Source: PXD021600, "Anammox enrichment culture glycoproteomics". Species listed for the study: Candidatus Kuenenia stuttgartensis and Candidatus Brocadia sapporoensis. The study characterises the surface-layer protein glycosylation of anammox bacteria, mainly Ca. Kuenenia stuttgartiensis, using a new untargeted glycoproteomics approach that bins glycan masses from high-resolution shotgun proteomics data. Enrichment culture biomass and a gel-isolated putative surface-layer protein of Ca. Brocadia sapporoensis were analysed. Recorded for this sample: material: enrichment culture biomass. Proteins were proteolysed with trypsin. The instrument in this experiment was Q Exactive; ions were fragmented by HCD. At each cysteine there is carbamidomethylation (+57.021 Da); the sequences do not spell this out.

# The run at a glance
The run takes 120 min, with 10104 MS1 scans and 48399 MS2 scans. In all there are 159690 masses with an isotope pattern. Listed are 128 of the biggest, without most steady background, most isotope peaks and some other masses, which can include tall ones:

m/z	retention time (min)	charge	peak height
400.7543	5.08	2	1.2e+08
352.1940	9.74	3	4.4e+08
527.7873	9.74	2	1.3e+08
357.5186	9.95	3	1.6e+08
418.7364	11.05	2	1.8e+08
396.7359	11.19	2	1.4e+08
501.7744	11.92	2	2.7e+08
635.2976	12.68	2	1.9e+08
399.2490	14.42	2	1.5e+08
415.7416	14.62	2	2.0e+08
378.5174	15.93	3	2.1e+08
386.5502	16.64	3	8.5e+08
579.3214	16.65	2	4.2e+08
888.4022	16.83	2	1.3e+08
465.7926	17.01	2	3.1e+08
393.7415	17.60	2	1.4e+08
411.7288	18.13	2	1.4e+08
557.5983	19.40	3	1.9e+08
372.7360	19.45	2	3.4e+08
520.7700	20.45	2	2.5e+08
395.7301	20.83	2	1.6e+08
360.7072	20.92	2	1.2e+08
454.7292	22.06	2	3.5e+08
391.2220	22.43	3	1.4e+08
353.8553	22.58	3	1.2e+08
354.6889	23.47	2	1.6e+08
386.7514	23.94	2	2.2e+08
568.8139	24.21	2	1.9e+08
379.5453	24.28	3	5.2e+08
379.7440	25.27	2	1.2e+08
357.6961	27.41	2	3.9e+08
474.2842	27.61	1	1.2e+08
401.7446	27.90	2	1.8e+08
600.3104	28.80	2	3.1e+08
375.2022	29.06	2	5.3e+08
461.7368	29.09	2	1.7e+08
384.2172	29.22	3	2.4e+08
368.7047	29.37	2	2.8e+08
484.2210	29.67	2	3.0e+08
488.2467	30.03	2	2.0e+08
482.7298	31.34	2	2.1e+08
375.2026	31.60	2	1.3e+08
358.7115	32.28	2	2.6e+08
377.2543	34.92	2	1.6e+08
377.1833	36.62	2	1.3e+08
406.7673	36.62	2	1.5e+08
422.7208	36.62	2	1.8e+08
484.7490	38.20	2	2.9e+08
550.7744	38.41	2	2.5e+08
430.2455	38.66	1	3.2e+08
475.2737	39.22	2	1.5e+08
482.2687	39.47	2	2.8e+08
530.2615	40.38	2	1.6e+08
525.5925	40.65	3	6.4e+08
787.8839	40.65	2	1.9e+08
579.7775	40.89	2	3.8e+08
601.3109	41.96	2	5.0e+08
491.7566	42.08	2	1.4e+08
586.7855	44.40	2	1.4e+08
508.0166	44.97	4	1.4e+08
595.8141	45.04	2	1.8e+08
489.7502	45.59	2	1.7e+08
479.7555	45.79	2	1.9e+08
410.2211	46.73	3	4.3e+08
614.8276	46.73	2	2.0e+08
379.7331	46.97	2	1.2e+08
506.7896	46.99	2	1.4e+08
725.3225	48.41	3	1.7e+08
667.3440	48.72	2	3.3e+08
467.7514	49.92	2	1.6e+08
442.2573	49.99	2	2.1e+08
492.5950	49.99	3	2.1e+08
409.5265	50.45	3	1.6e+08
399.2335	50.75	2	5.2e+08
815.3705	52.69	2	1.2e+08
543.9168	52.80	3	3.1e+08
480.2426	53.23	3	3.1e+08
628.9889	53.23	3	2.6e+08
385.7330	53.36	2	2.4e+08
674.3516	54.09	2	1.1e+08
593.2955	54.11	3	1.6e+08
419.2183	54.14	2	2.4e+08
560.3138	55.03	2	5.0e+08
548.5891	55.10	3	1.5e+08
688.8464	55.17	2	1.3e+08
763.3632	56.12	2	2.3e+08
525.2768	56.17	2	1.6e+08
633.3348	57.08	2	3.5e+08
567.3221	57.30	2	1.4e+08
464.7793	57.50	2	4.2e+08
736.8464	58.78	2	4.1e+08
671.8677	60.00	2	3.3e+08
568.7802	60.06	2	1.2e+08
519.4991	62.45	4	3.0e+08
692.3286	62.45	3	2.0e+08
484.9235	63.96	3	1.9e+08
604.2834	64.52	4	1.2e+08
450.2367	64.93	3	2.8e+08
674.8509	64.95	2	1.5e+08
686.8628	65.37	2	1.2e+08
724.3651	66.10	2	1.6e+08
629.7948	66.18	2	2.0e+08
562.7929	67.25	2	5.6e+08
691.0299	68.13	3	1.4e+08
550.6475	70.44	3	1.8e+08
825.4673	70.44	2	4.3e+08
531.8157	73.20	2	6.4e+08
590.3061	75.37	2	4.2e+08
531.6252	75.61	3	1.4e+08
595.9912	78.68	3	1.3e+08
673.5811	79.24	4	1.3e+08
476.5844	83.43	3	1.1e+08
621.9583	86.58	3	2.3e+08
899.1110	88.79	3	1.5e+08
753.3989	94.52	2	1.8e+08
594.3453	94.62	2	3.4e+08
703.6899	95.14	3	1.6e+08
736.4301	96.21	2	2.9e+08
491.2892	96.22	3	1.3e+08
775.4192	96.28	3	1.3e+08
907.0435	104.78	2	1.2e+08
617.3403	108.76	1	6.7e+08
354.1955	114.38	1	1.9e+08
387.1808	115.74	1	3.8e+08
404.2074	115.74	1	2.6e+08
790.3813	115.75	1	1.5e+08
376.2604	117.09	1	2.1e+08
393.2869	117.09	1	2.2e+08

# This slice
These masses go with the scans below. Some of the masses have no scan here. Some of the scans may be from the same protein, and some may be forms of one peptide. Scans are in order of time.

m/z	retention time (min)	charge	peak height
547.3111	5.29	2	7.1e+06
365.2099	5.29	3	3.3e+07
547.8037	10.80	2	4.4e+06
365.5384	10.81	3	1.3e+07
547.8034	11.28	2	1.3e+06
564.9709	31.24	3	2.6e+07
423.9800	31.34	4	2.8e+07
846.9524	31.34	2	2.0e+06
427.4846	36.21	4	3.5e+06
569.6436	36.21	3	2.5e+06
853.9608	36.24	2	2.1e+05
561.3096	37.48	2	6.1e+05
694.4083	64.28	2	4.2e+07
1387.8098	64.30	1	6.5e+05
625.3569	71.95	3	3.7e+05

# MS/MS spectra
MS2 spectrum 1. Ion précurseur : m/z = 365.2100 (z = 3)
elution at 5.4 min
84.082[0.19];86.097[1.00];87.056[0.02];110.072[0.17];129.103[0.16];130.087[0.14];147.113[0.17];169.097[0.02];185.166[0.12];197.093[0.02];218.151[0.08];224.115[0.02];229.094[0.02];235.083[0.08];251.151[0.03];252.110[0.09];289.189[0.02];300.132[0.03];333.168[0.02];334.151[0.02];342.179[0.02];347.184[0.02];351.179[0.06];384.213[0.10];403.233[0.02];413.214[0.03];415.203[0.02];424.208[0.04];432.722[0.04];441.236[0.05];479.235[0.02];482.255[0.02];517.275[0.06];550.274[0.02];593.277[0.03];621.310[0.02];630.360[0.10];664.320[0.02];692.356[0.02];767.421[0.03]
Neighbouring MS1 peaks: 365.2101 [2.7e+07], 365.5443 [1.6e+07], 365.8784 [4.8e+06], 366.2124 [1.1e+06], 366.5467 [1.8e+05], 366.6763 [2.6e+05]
Sequence: IVNHLNNAAK (prob. 99%)
Source protein: YfdX protein (kuste3993, Q1Q417, Kuenenia stuttgartiensis)
Annotation: 84.082 (imm K-NH3) | 86.097 (imm L/I) | 87.056 (imm N) | 110.072 (imm H) | 129.103 (y1-H2O) | 130.087 (y1-NH3) | 147.113 (y1) | 185.166 (a2) | 218.151 (y2) | 224.115 (NH-CO internal) | 229.094 (NN internal) | 251.151 (HL internal) | 252.110 (NH internal) | 289.189 (y3) | 300.132 (NNA internal) | 342.179 (LNN internal) | 351.179 (VNH internal) | 384.213 (y7^2) | 403.233 (y4) | 413.214 (LNNA internal) | 432.722 (y8-NH3^2) | 441.236 (y8^2) | 479.235 (NHLN internal) | 482.255 (y9-NH3^2) | 517.275 (y5) | 630.360 (y6) | 767.421 (y7)

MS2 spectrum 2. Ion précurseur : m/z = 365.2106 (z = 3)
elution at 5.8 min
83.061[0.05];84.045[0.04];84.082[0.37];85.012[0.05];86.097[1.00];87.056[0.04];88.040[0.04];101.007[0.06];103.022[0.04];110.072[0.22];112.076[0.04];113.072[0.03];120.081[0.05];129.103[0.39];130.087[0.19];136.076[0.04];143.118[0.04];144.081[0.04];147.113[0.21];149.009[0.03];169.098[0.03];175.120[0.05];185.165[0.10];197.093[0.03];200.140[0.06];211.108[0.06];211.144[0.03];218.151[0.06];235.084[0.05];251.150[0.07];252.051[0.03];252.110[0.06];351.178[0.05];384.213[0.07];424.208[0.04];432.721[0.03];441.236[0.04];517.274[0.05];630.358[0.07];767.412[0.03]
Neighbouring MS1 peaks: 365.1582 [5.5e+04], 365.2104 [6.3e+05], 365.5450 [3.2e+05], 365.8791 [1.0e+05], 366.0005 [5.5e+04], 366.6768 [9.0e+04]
Same precursor as scan 1 and at about the same time. The peaks in common include scan 1's y1, y2, y5, y6, y7, y7^2 and y8^2.
Sequence: IVNHLNNAAK (prob. 99%)
Source protein: YfdX protein (kuste3993, Q1Q417, Kuenenia stuttgartiensis)
Annotation: 84.082 (imm K-NH3) | 86.097 (imm L/I) | 87.056 (imm N) | 110.072 (imm H) | 129.103 (y1-H2O) | 130.087 (y1-NH3) | 147.113 (y1) | 185.165 (a2) | 200.140 (y2-H2O) | 218.151 (y2) | 251.150 (HL internal) | 252.110 (NH internal) | 351.178 (VNH internal) | 384.213 (y7^2) | 432.721 (y8-NH3^2) | 441.236 (y8^2) | 517.274 (y5) | 630.358 (y6) | 767.412 (y7)

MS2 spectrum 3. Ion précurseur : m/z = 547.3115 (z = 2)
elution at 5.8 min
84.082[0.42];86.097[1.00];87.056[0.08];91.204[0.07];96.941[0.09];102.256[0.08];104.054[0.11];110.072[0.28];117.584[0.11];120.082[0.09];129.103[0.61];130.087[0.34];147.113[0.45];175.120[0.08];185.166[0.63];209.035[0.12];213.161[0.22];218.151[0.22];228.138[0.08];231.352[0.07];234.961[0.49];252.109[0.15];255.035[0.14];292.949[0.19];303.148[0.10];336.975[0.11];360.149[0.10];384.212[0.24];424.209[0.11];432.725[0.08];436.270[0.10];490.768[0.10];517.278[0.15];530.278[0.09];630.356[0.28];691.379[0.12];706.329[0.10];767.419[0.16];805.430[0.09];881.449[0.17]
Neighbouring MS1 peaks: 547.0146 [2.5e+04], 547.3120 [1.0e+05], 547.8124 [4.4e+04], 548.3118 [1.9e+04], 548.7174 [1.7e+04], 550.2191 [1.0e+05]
The same neutral mass as scan 1, in a different charge state and at about the same time. Shared peaks include scan 1's y1, y2, y5, y6, y7 and y7^2.
Sequence: IVNHLNNAAK (prob. 99%)
Source protein: YfdX protein (kuste3993, Q1Q417, Kuenenia stuttgartiensis)
Annotation: 84.082 (imm K-NH3) | 86.097 (imm L/I) | 87.056 (imm N) | 110.072 (imm H) | 129.103 (y1-H2O) | 130.087 (y1-NH3) | 147.113 (y1) | 185.166 (a2) | 213.161 (b2) | 218.151 (y2) | 252.109 (NH internal) | 384.212 (y7^2) | 432.725 (y8-NH3^2) | 490.768 (y9^2) | 517.278 (y5) | 630.356 (y6) | 691.379 (b6) | 767.419 (y7) | 805.430 (b7) | 881.449 (y8)

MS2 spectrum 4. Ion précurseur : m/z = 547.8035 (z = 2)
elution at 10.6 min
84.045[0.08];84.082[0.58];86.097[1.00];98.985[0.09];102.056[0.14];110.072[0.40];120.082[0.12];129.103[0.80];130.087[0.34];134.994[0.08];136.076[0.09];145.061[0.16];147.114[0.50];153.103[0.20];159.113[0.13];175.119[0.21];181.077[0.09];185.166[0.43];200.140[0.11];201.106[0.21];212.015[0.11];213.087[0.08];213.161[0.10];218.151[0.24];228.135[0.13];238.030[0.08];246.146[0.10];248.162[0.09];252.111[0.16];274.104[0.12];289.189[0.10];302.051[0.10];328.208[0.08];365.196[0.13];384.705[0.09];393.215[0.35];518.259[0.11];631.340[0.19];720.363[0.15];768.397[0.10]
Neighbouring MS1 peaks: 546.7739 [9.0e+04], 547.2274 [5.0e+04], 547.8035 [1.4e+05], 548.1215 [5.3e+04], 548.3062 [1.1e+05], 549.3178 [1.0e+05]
Compared with scan 2, this peptide measures about 0.98 Da heavier. Shared peaks include that scan's y1 and y2. Shifted by that mass, divided by the ion's charge: that scan's y5 to 518.259, y6 to 631.340, y7 to 768.397, y7^2 to 384.705.
Sequence: IVNHLNN[Deamidated]AAK (prob. 50%); IVNHLN[Deamidated]NAAK (prob. 45%)
Source protein: YfdX protein (kuste3993, Q1Q417, Kuenenia stuttgartiensis)
Annotation (best match): 84.082 (imm K-NH3) | 86.097 (imm L/I) | 110.072 (imm H) | 129.103 (y1-H2O) | 130.087 (y1-NH3) | 147.114 (y1) | 185.166 (a2) | 200.140 (y2-H2O) | 213.161 (b2) | 218.151 (y2) | 228.135 (LN internal) | 252.111 (NH internal) | 289.189 (y3) | 365.196 (NHL internal) | 384.705 (y7^2) | 518.259 (y5) | 631.340 (y6) | 768.397 (y7)

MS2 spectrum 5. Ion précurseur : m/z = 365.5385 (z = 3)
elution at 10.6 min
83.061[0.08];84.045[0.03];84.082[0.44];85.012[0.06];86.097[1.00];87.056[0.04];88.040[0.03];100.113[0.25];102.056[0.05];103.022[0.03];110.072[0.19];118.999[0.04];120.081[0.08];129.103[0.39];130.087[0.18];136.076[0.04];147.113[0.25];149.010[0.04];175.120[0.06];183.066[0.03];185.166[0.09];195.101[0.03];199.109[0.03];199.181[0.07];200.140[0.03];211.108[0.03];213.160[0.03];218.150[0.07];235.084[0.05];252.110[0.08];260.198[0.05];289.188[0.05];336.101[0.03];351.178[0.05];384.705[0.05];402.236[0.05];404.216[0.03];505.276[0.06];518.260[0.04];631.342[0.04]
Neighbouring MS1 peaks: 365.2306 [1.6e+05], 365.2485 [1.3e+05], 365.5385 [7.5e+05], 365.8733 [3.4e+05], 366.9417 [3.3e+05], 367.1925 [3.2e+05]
Relative to scan 2, this peptide measures about 0.98 Da heavier. Recurring here: that scan's y1 and y2. Moved by the same mass, divided by the ion's charge: that scan's y5 to 518.260, y6 to 631.342, y7^2 to 384.705.
Sequence: IVNHLNN[Deamidated]AAK (prob. 95%); IVNHLN[Deamidated]NAAK (prob. 5%)
Source protein: YfdX protein (kuste3993, Q1Q417, Kuenenia stuttgartiensis)
Annotation (best match): 84.082 (imm K-NH3) | 86.097 (imm L/I) | 87.056 (imm N) | 110.072 (imm H) | 129.103 (y1-H2O) | 130.087 (y1-NH3) | 147.113 (y1) | 185.166 (a2) | 200.140 (y2-H2O) | 213.160 (b2) | 218.150 (y2) | 252.110 (NH internal) | 289.188 (y3) | 351.178 (VNH internal) | 384.705 (y7^2) | 404.216 (y4) | 518.260 (y5) | 631.342 (y6)

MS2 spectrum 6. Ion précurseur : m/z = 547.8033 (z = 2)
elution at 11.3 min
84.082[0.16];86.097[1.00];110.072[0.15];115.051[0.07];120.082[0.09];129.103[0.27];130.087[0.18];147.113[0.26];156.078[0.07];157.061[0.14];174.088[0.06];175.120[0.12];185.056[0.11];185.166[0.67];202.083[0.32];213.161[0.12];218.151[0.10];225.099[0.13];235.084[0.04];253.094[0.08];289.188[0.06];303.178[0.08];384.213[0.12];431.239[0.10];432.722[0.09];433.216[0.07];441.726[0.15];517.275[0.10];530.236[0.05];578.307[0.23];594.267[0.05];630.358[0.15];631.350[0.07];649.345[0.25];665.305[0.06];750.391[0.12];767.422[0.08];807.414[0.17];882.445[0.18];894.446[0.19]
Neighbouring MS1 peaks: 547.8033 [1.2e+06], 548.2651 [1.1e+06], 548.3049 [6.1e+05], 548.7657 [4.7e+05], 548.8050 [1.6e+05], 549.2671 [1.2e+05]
The same neutral mass as scan 5, at another charge. A modification may sit on another residue here, which would move the fragments between the two sites. Recurring here: scan 5's b2, y1, y2 and y3.
Sequence: IVN[Deamidated]HLNNAAK (prob. 99%)
Source protein: YfdX protein (kuste3993, Q1Q417, Kuenenia stuttgartiensis)
Annotation: 84.082 (imm K-NH3) | 86.097 (imm L/I) | 110.072 (imm H) | 129.103 (y1-H2O) | 130.087 (y1-NH3) | 147.113 (y1) | 185.166 (a2) | 213.161 (b2) | 218.151 (y2) | 225.099 (N[Deamidated]H-CO internal) | 253.094 (N[Deamidated]H internal) | 289.188 (y3) | 384.213 (y7^2) | 433.216 (y8-NH3^2) | 441.726 (y8^2) | 517.275 (y5) | 630.358 (y6) | 750.391 (y7-NH3) | 767.422 (y7) | 882.445 (y8)

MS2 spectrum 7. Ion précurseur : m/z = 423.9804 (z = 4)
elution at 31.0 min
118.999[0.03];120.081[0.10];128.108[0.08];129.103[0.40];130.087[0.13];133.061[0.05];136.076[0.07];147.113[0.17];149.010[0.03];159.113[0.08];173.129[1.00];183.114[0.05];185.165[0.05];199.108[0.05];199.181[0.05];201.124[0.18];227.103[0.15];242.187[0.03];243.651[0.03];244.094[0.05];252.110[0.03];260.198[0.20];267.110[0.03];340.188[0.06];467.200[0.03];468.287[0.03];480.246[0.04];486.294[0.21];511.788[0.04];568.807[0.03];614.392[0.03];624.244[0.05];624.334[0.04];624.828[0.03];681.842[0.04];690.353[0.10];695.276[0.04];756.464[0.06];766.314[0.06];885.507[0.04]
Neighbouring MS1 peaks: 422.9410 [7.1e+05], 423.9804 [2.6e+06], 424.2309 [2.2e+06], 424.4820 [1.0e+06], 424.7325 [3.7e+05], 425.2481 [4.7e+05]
Sequence: SLIDQNHEAAKPEIK (prob. 99%)
Source protein: YfdX protein (kuste3993, Q1Q417, Kuenenia stuttgartiensis)
Annotation: 129.103 (y1-H2O) | 130.087 (y1-NH3) | 147.113 (y1) | 173.129 (a2) | 183.114 (b2-H2O) | 199.108 (PE-CO internal) | 201.124 (b2) | 227.103 (PE internal) | 242.187 (y2-H2O) | 243.651 (y4^2) | 244.094 (DQ internal) | 252.110 (NH internal) | 260.198 (y2) | 267.110 (HE internal) | 340.188 (PEI internal) | 468.287 (y4-H2O) | 486.294 (y4) | 511.788 (y9^2) | 568.807 (y10^2) | 614.392 (y5) | 681.842 (y12-NH3^2) | 690.353 (y12^2) | 756.464 (y7) | 885.507 (y8)

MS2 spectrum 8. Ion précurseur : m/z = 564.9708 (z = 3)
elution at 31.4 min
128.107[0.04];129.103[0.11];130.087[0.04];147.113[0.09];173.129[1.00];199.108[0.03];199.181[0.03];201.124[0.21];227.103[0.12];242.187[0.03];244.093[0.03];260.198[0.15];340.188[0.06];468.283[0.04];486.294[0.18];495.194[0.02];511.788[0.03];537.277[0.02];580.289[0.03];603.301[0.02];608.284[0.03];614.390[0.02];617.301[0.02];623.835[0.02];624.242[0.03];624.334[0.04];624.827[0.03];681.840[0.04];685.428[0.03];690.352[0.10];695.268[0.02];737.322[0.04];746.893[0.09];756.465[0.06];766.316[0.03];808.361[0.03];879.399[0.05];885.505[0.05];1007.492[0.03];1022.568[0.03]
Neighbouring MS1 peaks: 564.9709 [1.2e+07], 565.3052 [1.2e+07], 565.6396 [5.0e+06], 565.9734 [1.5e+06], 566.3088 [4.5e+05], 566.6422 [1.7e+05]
Same neutral mass as scan 7, in a different charge state and at about the same time. The peaks in common include that scan's y1, y2, y4, y5, y7, y8, y9^2 and y12^2.
Sequence: SLIDQNHEAAKPEIK (prob. 99%)
Source protein: YfdX protein (kuste3993, Q1Q417, Kuenenia stuttgartiensis)
Annotation: 129.103 (y1-H2O) | 130.087 (y1-NH3) | 147.113 (y1) | 173.129 (a2) | 199.108 (PE-CO internal) | 201.124 (b2) | 227.103 (PE internal) | 242.187 (y2-H2O) | 244.093 (DQ internal) | 260.198 (y2) | 340.188 (PEI internal) | 468.283 (y4-H2O) | 486.294 (y4) | 495.194 (DQNH internal) | 511.788 (y9^2) | 614.390 (y5) | 623.835 (y11-H2O^2) | 681.840 (y12-NH3^2) | 685.428 (y6) | 690.352 (y12^2) | 746.893 (y13^2) | 756.465 (y7) | 885.505 (y8) | 1022.568 (y9)

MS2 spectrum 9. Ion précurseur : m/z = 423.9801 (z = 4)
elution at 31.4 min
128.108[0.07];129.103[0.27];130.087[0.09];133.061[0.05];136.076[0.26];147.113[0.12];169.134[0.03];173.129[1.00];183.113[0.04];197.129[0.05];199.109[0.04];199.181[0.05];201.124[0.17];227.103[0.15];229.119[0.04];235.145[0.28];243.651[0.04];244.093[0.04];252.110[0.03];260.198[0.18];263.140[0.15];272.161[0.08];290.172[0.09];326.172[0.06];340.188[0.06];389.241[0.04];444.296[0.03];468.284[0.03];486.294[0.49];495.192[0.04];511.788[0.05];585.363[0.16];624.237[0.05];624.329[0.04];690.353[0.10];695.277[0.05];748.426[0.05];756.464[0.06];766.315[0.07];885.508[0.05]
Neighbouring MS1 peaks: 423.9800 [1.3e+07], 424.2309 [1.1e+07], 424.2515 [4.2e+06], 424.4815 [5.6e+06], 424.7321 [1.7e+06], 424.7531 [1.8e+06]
Same neutral mass as scan 8, at another charge and at about the same time. Shared peaks include scan 8's b2, y1, y2, y4, y7, y8, y9^2 and y12^2.
Sequence: SLIDQNHEAAKPEIK (prob. 99%)
Source protein: YfdX protein (kuste3993, Q1Q417, Kuenenia stuttgartiensis)
Annotation: 129.103 (y1-H2O) | 130.087 (y1-NH3) | 147.113 (y1) | 173.129 (a2) | 183.113 (b2-H2O) | 199.109 (PE-CO internal) | 201.124 (b2) | 227.103 (PE internal) | 229.119 (ID internal) | 243.651 (y4^2) | 244.093 (DQ internal) | 252.110 (NH internal) | 260.198 (y2) | 340.188 (PEI internal) | 389.241 (y3) | 468.284 (y4-H2O) | 486.294 (y4) | 511.788 (y9^2) | 624.329 (y11-NH3^2) | 690.353 (y12^2) | 756.464 (y7) | 885.508 (y8)

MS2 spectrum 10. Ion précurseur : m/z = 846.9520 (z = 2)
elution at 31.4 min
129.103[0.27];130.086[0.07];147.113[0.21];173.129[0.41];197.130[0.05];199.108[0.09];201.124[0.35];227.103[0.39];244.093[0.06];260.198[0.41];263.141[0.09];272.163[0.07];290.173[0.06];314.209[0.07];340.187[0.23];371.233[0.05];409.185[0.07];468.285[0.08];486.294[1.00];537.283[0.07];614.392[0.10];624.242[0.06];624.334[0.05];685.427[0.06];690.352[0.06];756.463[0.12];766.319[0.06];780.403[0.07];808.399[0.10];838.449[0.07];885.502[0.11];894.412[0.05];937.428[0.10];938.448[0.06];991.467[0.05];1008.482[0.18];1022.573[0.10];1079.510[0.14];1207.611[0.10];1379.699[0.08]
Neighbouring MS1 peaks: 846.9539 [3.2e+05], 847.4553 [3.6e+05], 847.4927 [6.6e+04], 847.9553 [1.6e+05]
Same neutral mass as scan 8, in a different charge state and at about the same time. Recurring here: scan 8's y2, y4, y5, y6, y7, y8, y9 and y12^2.
Sequence: SLIDQNHEAAKPEIK (prob. 99%)
Source protein: YfdX protein (kuste3993, Q1Q417, Kuenenia stuttgartiensis)
Annotation: 129.103 (y1-H2O) | 130.086 (y1-NH3) | 147.113 (y1) | 173.129 (a2) | 199.108 (PE-CO internal) | 201.124 (b2) | 227.103 (PE internal) | 244.093 (DQ internal) | 260.198 (y2) | 314.209 (b3) | 340.187 (PEI internal) | 371.233 (y3-H2O) | 409.185 (HEAA internal) | 468.285 (y4-H2O) | 486.294 (y4) | 614.392 (y5) | 685.427 (y6) | 690.352 (y12^2) | 756.463 (y7) | 780.403 (a7) | 808.399 (b7) | 885.502 (y8) | 1008.482 (b9) | 1022.573 (y9) | 1079.510 (b10) | 1207.611 (b11) | 1379.699 (y12)

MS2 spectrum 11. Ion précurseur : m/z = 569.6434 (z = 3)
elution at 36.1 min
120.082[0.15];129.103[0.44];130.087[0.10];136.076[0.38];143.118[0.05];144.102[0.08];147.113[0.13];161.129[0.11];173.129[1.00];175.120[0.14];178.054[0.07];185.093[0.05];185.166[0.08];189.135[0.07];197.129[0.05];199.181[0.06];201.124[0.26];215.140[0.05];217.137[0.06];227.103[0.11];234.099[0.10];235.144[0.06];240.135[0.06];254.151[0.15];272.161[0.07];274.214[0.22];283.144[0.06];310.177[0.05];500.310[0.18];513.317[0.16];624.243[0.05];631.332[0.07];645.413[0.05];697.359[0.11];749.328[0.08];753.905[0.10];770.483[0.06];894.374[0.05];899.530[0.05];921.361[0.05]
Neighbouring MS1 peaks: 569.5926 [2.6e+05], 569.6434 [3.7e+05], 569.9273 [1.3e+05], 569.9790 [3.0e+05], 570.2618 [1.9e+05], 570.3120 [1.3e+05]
Sequence: no reliable match

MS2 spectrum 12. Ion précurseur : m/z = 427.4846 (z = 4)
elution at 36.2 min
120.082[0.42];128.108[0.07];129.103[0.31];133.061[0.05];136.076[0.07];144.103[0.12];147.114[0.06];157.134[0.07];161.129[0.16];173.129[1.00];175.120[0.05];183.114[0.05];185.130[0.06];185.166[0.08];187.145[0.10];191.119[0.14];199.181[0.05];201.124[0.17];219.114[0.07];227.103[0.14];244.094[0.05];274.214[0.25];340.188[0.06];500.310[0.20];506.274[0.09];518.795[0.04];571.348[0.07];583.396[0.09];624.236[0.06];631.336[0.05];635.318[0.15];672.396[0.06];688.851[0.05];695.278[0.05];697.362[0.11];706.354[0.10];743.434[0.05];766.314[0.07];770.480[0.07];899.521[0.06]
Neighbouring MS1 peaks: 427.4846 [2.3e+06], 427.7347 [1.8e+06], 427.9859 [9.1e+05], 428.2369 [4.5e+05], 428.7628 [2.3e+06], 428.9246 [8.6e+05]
Compared with scan 7, this peptide measures about 14.02 Da heavier. Shared peaks include that scan's b2. Shifted by that mass: that scan's y1 to 161.129, y2 to 274.214, y4 to 500.310, y7 to 770.480, y8 to 899.521.
Sequence: SLIDQNHEAAKPEIK[Methyl] (prob. 60%); SLIDQNHEAAKPE[Methyl]IK (prob. 20%)
Source protein: YfdX protein (kuste3993, Q1Q417, Kuenenia stuttgartiensis), if the peptide is right
Annotation (best match): 144.103 (y1-NH3) | 161.129 (y1) | 173.129 (a2) | 183.114 (b2-H2O) | 201.124 (b2) | 227.103 (PE internal) | 244.094 (DQ internal) | 274.214 (y2) | 340.188 (PEI internal) | 500.310 (y4) | 518.795 (y9^2) | 631.336 (y11-NH3^2) | 688.851 (y12-NH3^2) | 697.362 (y12^2) | 770.480 (y7) | 899.521 (y8)

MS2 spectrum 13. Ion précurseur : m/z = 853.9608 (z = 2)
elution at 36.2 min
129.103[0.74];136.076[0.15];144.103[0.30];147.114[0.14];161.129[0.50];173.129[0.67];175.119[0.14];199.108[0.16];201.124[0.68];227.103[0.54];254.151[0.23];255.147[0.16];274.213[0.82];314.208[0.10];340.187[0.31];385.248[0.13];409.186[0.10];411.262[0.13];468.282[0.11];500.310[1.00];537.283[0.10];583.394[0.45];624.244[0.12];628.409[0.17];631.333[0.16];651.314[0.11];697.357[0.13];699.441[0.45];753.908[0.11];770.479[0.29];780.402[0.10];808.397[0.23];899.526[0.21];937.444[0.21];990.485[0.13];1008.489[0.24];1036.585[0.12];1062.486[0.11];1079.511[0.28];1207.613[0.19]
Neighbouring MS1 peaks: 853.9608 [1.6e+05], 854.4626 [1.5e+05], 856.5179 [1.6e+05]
Relative to scan 7, this peptide measures about 14.01 Da heavier. Shared peaks include scan 7's b2 and y1. Shifted by that mass, divided by the ion's charge: scan 7's y4 to 500.310, y5 to 628.409, y7 to 770.479, y8 to 899.526, y12^2 to 697.357.
Sequence: SLIDQNHEAAKPE[Methyl]IK (prob. 60%); SLIDQNHEAAKPEIK[Methyl] (prob. 10%)
Source protein: YfdX protein (kuste3993, Q1Q417, Kuenenia stuttgartiensis), if the peptide is right
Annotation (best match): 129.103 (y1-H2O) | 147.114 (y1) | 173.129 (a2) | 201.124 (b2) | 314.208 (b3) | 385.248 (y3-H2O) | 409.186 (HEAA internal) | 500.310 (y4) | 628.409 (y5) | 631.333 (y11-NH3^2) | 697.357 (y12^2) | 699.441 (y6) | 753.908 (y13^2) | 770.479 (y7) | 780.402 (a7) | 808.397 (b7) | 899.526 (y8) | 937.444 (b8) | 1008.489 (b9) | 1036.585 (y9) | 1062.486 (b10-NH3) | 1079.511 (b10) | 1207.613 (b11)

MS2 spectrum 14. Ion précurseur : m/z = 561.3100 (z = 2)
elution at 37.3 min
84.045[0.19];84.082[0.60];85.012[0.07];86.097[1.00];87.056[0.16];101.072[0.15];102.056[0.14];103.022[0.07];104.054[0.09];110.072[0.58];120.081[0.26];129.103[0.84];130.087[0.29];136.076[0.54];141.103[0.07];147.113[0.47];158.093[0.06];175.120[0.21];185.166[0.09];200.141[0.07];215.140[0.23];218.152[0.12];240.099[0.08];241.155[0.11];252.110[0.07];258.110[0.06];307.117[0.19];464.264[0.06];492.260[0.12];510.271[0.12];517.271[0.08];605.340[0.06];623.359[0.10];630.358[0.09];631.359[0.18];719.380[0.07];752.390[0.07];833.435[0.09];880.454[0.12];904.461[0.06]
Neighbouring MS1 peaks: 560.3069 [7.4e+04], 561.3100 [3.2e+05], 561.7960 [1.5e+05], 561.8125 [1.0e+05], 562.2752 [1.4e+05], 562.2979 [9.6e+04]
Compared with scan 2, the neutral mass is about 28.00 Da heavier. The peaks in common include scan 2's y1, y2, y5 and y6.
Sequence: [Formyl]-IVNHLNNAAK (prob. 85%)
Source protein: YfdX protein (kuste3993, Q1Q417, Kuenenia stuttgartiensis)
Annotation: 84.082 (imm K-NH3) | 86.097 (imm L/I) | 87.056 (imm N) | 110.072 (imm H) | 129.103 (y1-H2O) | 130.087 (y1-NH3) | 147.113 (y1) | 200.141 (y2-H2O) | 218.152 (y2) | 241.155 (b2) | 464.264 (a4) | 492.260 (b4) | 517.271 (y5) | 605.340 (b5) | 630.358 (y6) | 719.380 (b6) | 833.435 (b7) | 904.461 (b8)

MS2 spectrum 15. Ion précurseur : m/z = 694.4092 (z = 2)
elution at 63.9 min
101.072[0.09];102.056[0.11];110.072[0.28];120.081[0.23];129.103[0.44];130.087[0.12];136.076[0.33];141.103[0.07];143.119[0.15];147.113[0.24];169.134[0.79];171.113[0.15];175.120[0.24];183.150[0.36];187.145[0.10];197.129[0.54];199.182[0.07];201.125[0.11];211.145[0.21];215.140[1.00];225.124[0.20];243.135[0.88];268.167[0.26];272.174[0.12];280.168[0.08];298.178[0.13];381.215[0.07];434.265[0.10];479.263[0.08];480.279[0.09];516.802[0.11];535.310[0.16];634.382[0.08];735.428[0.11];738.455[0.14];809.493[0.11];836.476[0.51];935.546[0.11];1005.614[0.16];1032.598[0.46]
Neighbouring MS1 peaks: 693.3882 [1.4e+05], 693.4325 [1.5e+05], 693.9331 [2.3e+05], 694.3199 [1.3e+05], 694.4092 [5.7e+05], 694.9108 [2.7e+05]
Sequence: ELLPVTTVTTSVK (prob. 99%)
Source protein: YfdX protein (kuste3993, Q1Q417, Kuenenia stuttgartiensis)
Annotation: 102.056 (a1) | 129.103 (y1-H2O) | 130.087 (y1-NH3) | 147.113 (y1) | 169.134 (PV-CO internal) | 183.150 (LP-CO internal) | 197.129 (PV internal) | 201.125 (VT internal) | 211.145 (LP internal) | 215.140 (a2) | 225.124 (b2-H2O) | 243.135 (b2) | 280.168 (PVT-H2O internal) | 298.178 (PVT internal) | 434.265 (y4) | 516.802 (y10^2) | 535.310 (y5) | 634.382 (y6) | 735.428 (y7) | 836.476 (y8) | 935.546 (y9) | 1032.598 (y10)

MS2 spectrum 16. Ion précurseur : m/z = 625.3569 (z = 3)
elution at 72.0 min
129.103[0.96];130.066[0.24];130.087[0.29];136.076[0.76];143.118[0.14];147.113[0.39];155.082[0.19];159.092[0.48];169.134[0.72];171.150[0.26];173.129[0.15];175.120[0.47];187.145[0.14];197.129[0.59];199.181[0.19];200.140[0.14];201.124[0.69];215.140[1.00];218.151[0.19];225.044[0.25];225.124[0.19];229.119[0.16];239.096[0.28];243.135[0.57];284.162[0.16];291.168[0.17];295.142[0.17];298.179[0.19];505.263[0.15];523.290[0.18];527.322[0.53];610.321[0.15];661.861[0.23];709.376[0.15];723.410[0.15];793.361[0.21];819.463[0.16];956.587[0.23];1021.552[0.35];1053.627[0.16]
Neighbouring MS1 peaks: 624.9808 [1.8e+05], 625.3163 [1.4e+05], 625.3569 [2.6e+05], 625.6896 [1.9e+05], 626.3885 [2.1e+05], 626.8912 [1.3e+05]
Relative to scan 15, this peptide measures about 486.25 Da heavier. Recurring here: that scan's b2 and y1. Shifted by that mass: scan 15's y5 to 1021.552 (y10 here).
Sequence: ELLPVTTVTTSVKDVSGK (prob. 90%)
Source protein: YfdX protein (kuste3993, Q1Q417, Kuenenia stuttgartiensis)
Annotation: 129.103 (y1-H2O) | 130.087 (y1-NH3) | 147.113 (y1) | 215.140 (a2) | 225.124 (b2-H2O) | 243.135 (b2) | 291.168 (y3) | 298.179 (PVT internal) | 505.263 (y5) | 661.861 (y13^2) | 819.463 (y8) | 1021.552 (y10)

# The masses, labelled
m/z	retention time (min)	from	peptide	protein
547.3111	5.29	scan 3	IVNHLNNAAK	YfdX protein (Q1Q417)
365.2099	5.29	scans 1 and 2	IVNHLNNAAK	YfdX protein (Q1Q417)
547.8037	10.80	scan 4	IVNHLNN[Deamidated]AAK (site uncertain)	YfdX protein (Q1Q417)
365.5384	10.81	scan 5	IVNHLNN[Deamidated]AAK (site uncertain)	YfdX protein (Q1Q417)
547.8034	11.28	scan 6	IVN[Deamidated]HLNNAAK	YfdX protein (Q1Q417)
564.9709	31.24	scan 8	SLIDQNHEAAKPEIK	YfdX protein (Q1Q417)
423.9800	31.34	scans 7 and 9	SLIDQNHEAAKPEIK	YfdX protein (Q1Q417)
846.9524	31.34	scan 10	SLIDQNHEAAKPEIK	YfdX protein (Q1Q417)
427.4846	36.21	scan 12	SLIDQNHEAAKPEIK[Methyl] (uncertain)	YfdX protein (Q1Q417), if the peptide is right
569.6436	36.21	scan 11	no label	-
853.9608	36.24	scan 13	SLIDQNHEAAKPE[Methyl]IK (uncertain)	YfdX protein (Q1Q417), if the peptide is right
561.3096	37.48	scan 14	[Formyl]-IVNHLNNAAK	YfdX protein (Q1Q417)
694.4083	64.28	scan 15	ELLPVTTVTTSVK	YfdX protein (Q1Q417)
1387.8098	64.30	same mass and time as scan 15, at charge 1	ELLPVTTVTTSVK	YfdX protein (Q1Q417)
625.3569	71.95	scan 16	ELLPVTTVTTSVKDVSGK	YfdX protein (Q1Q417)

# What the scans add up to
- Scans 1, 2, 3, 4, 5, 6, 7, 8, 9, 10, 14, 15 and 16: 4 peptides of YfdX protein (kuste3993, Q1Q417, Kuenenia stuttgartiensis). These scans cover residues 86-110 and 121-138 of its 345 residues. Scans 12 and 13 may belong here too.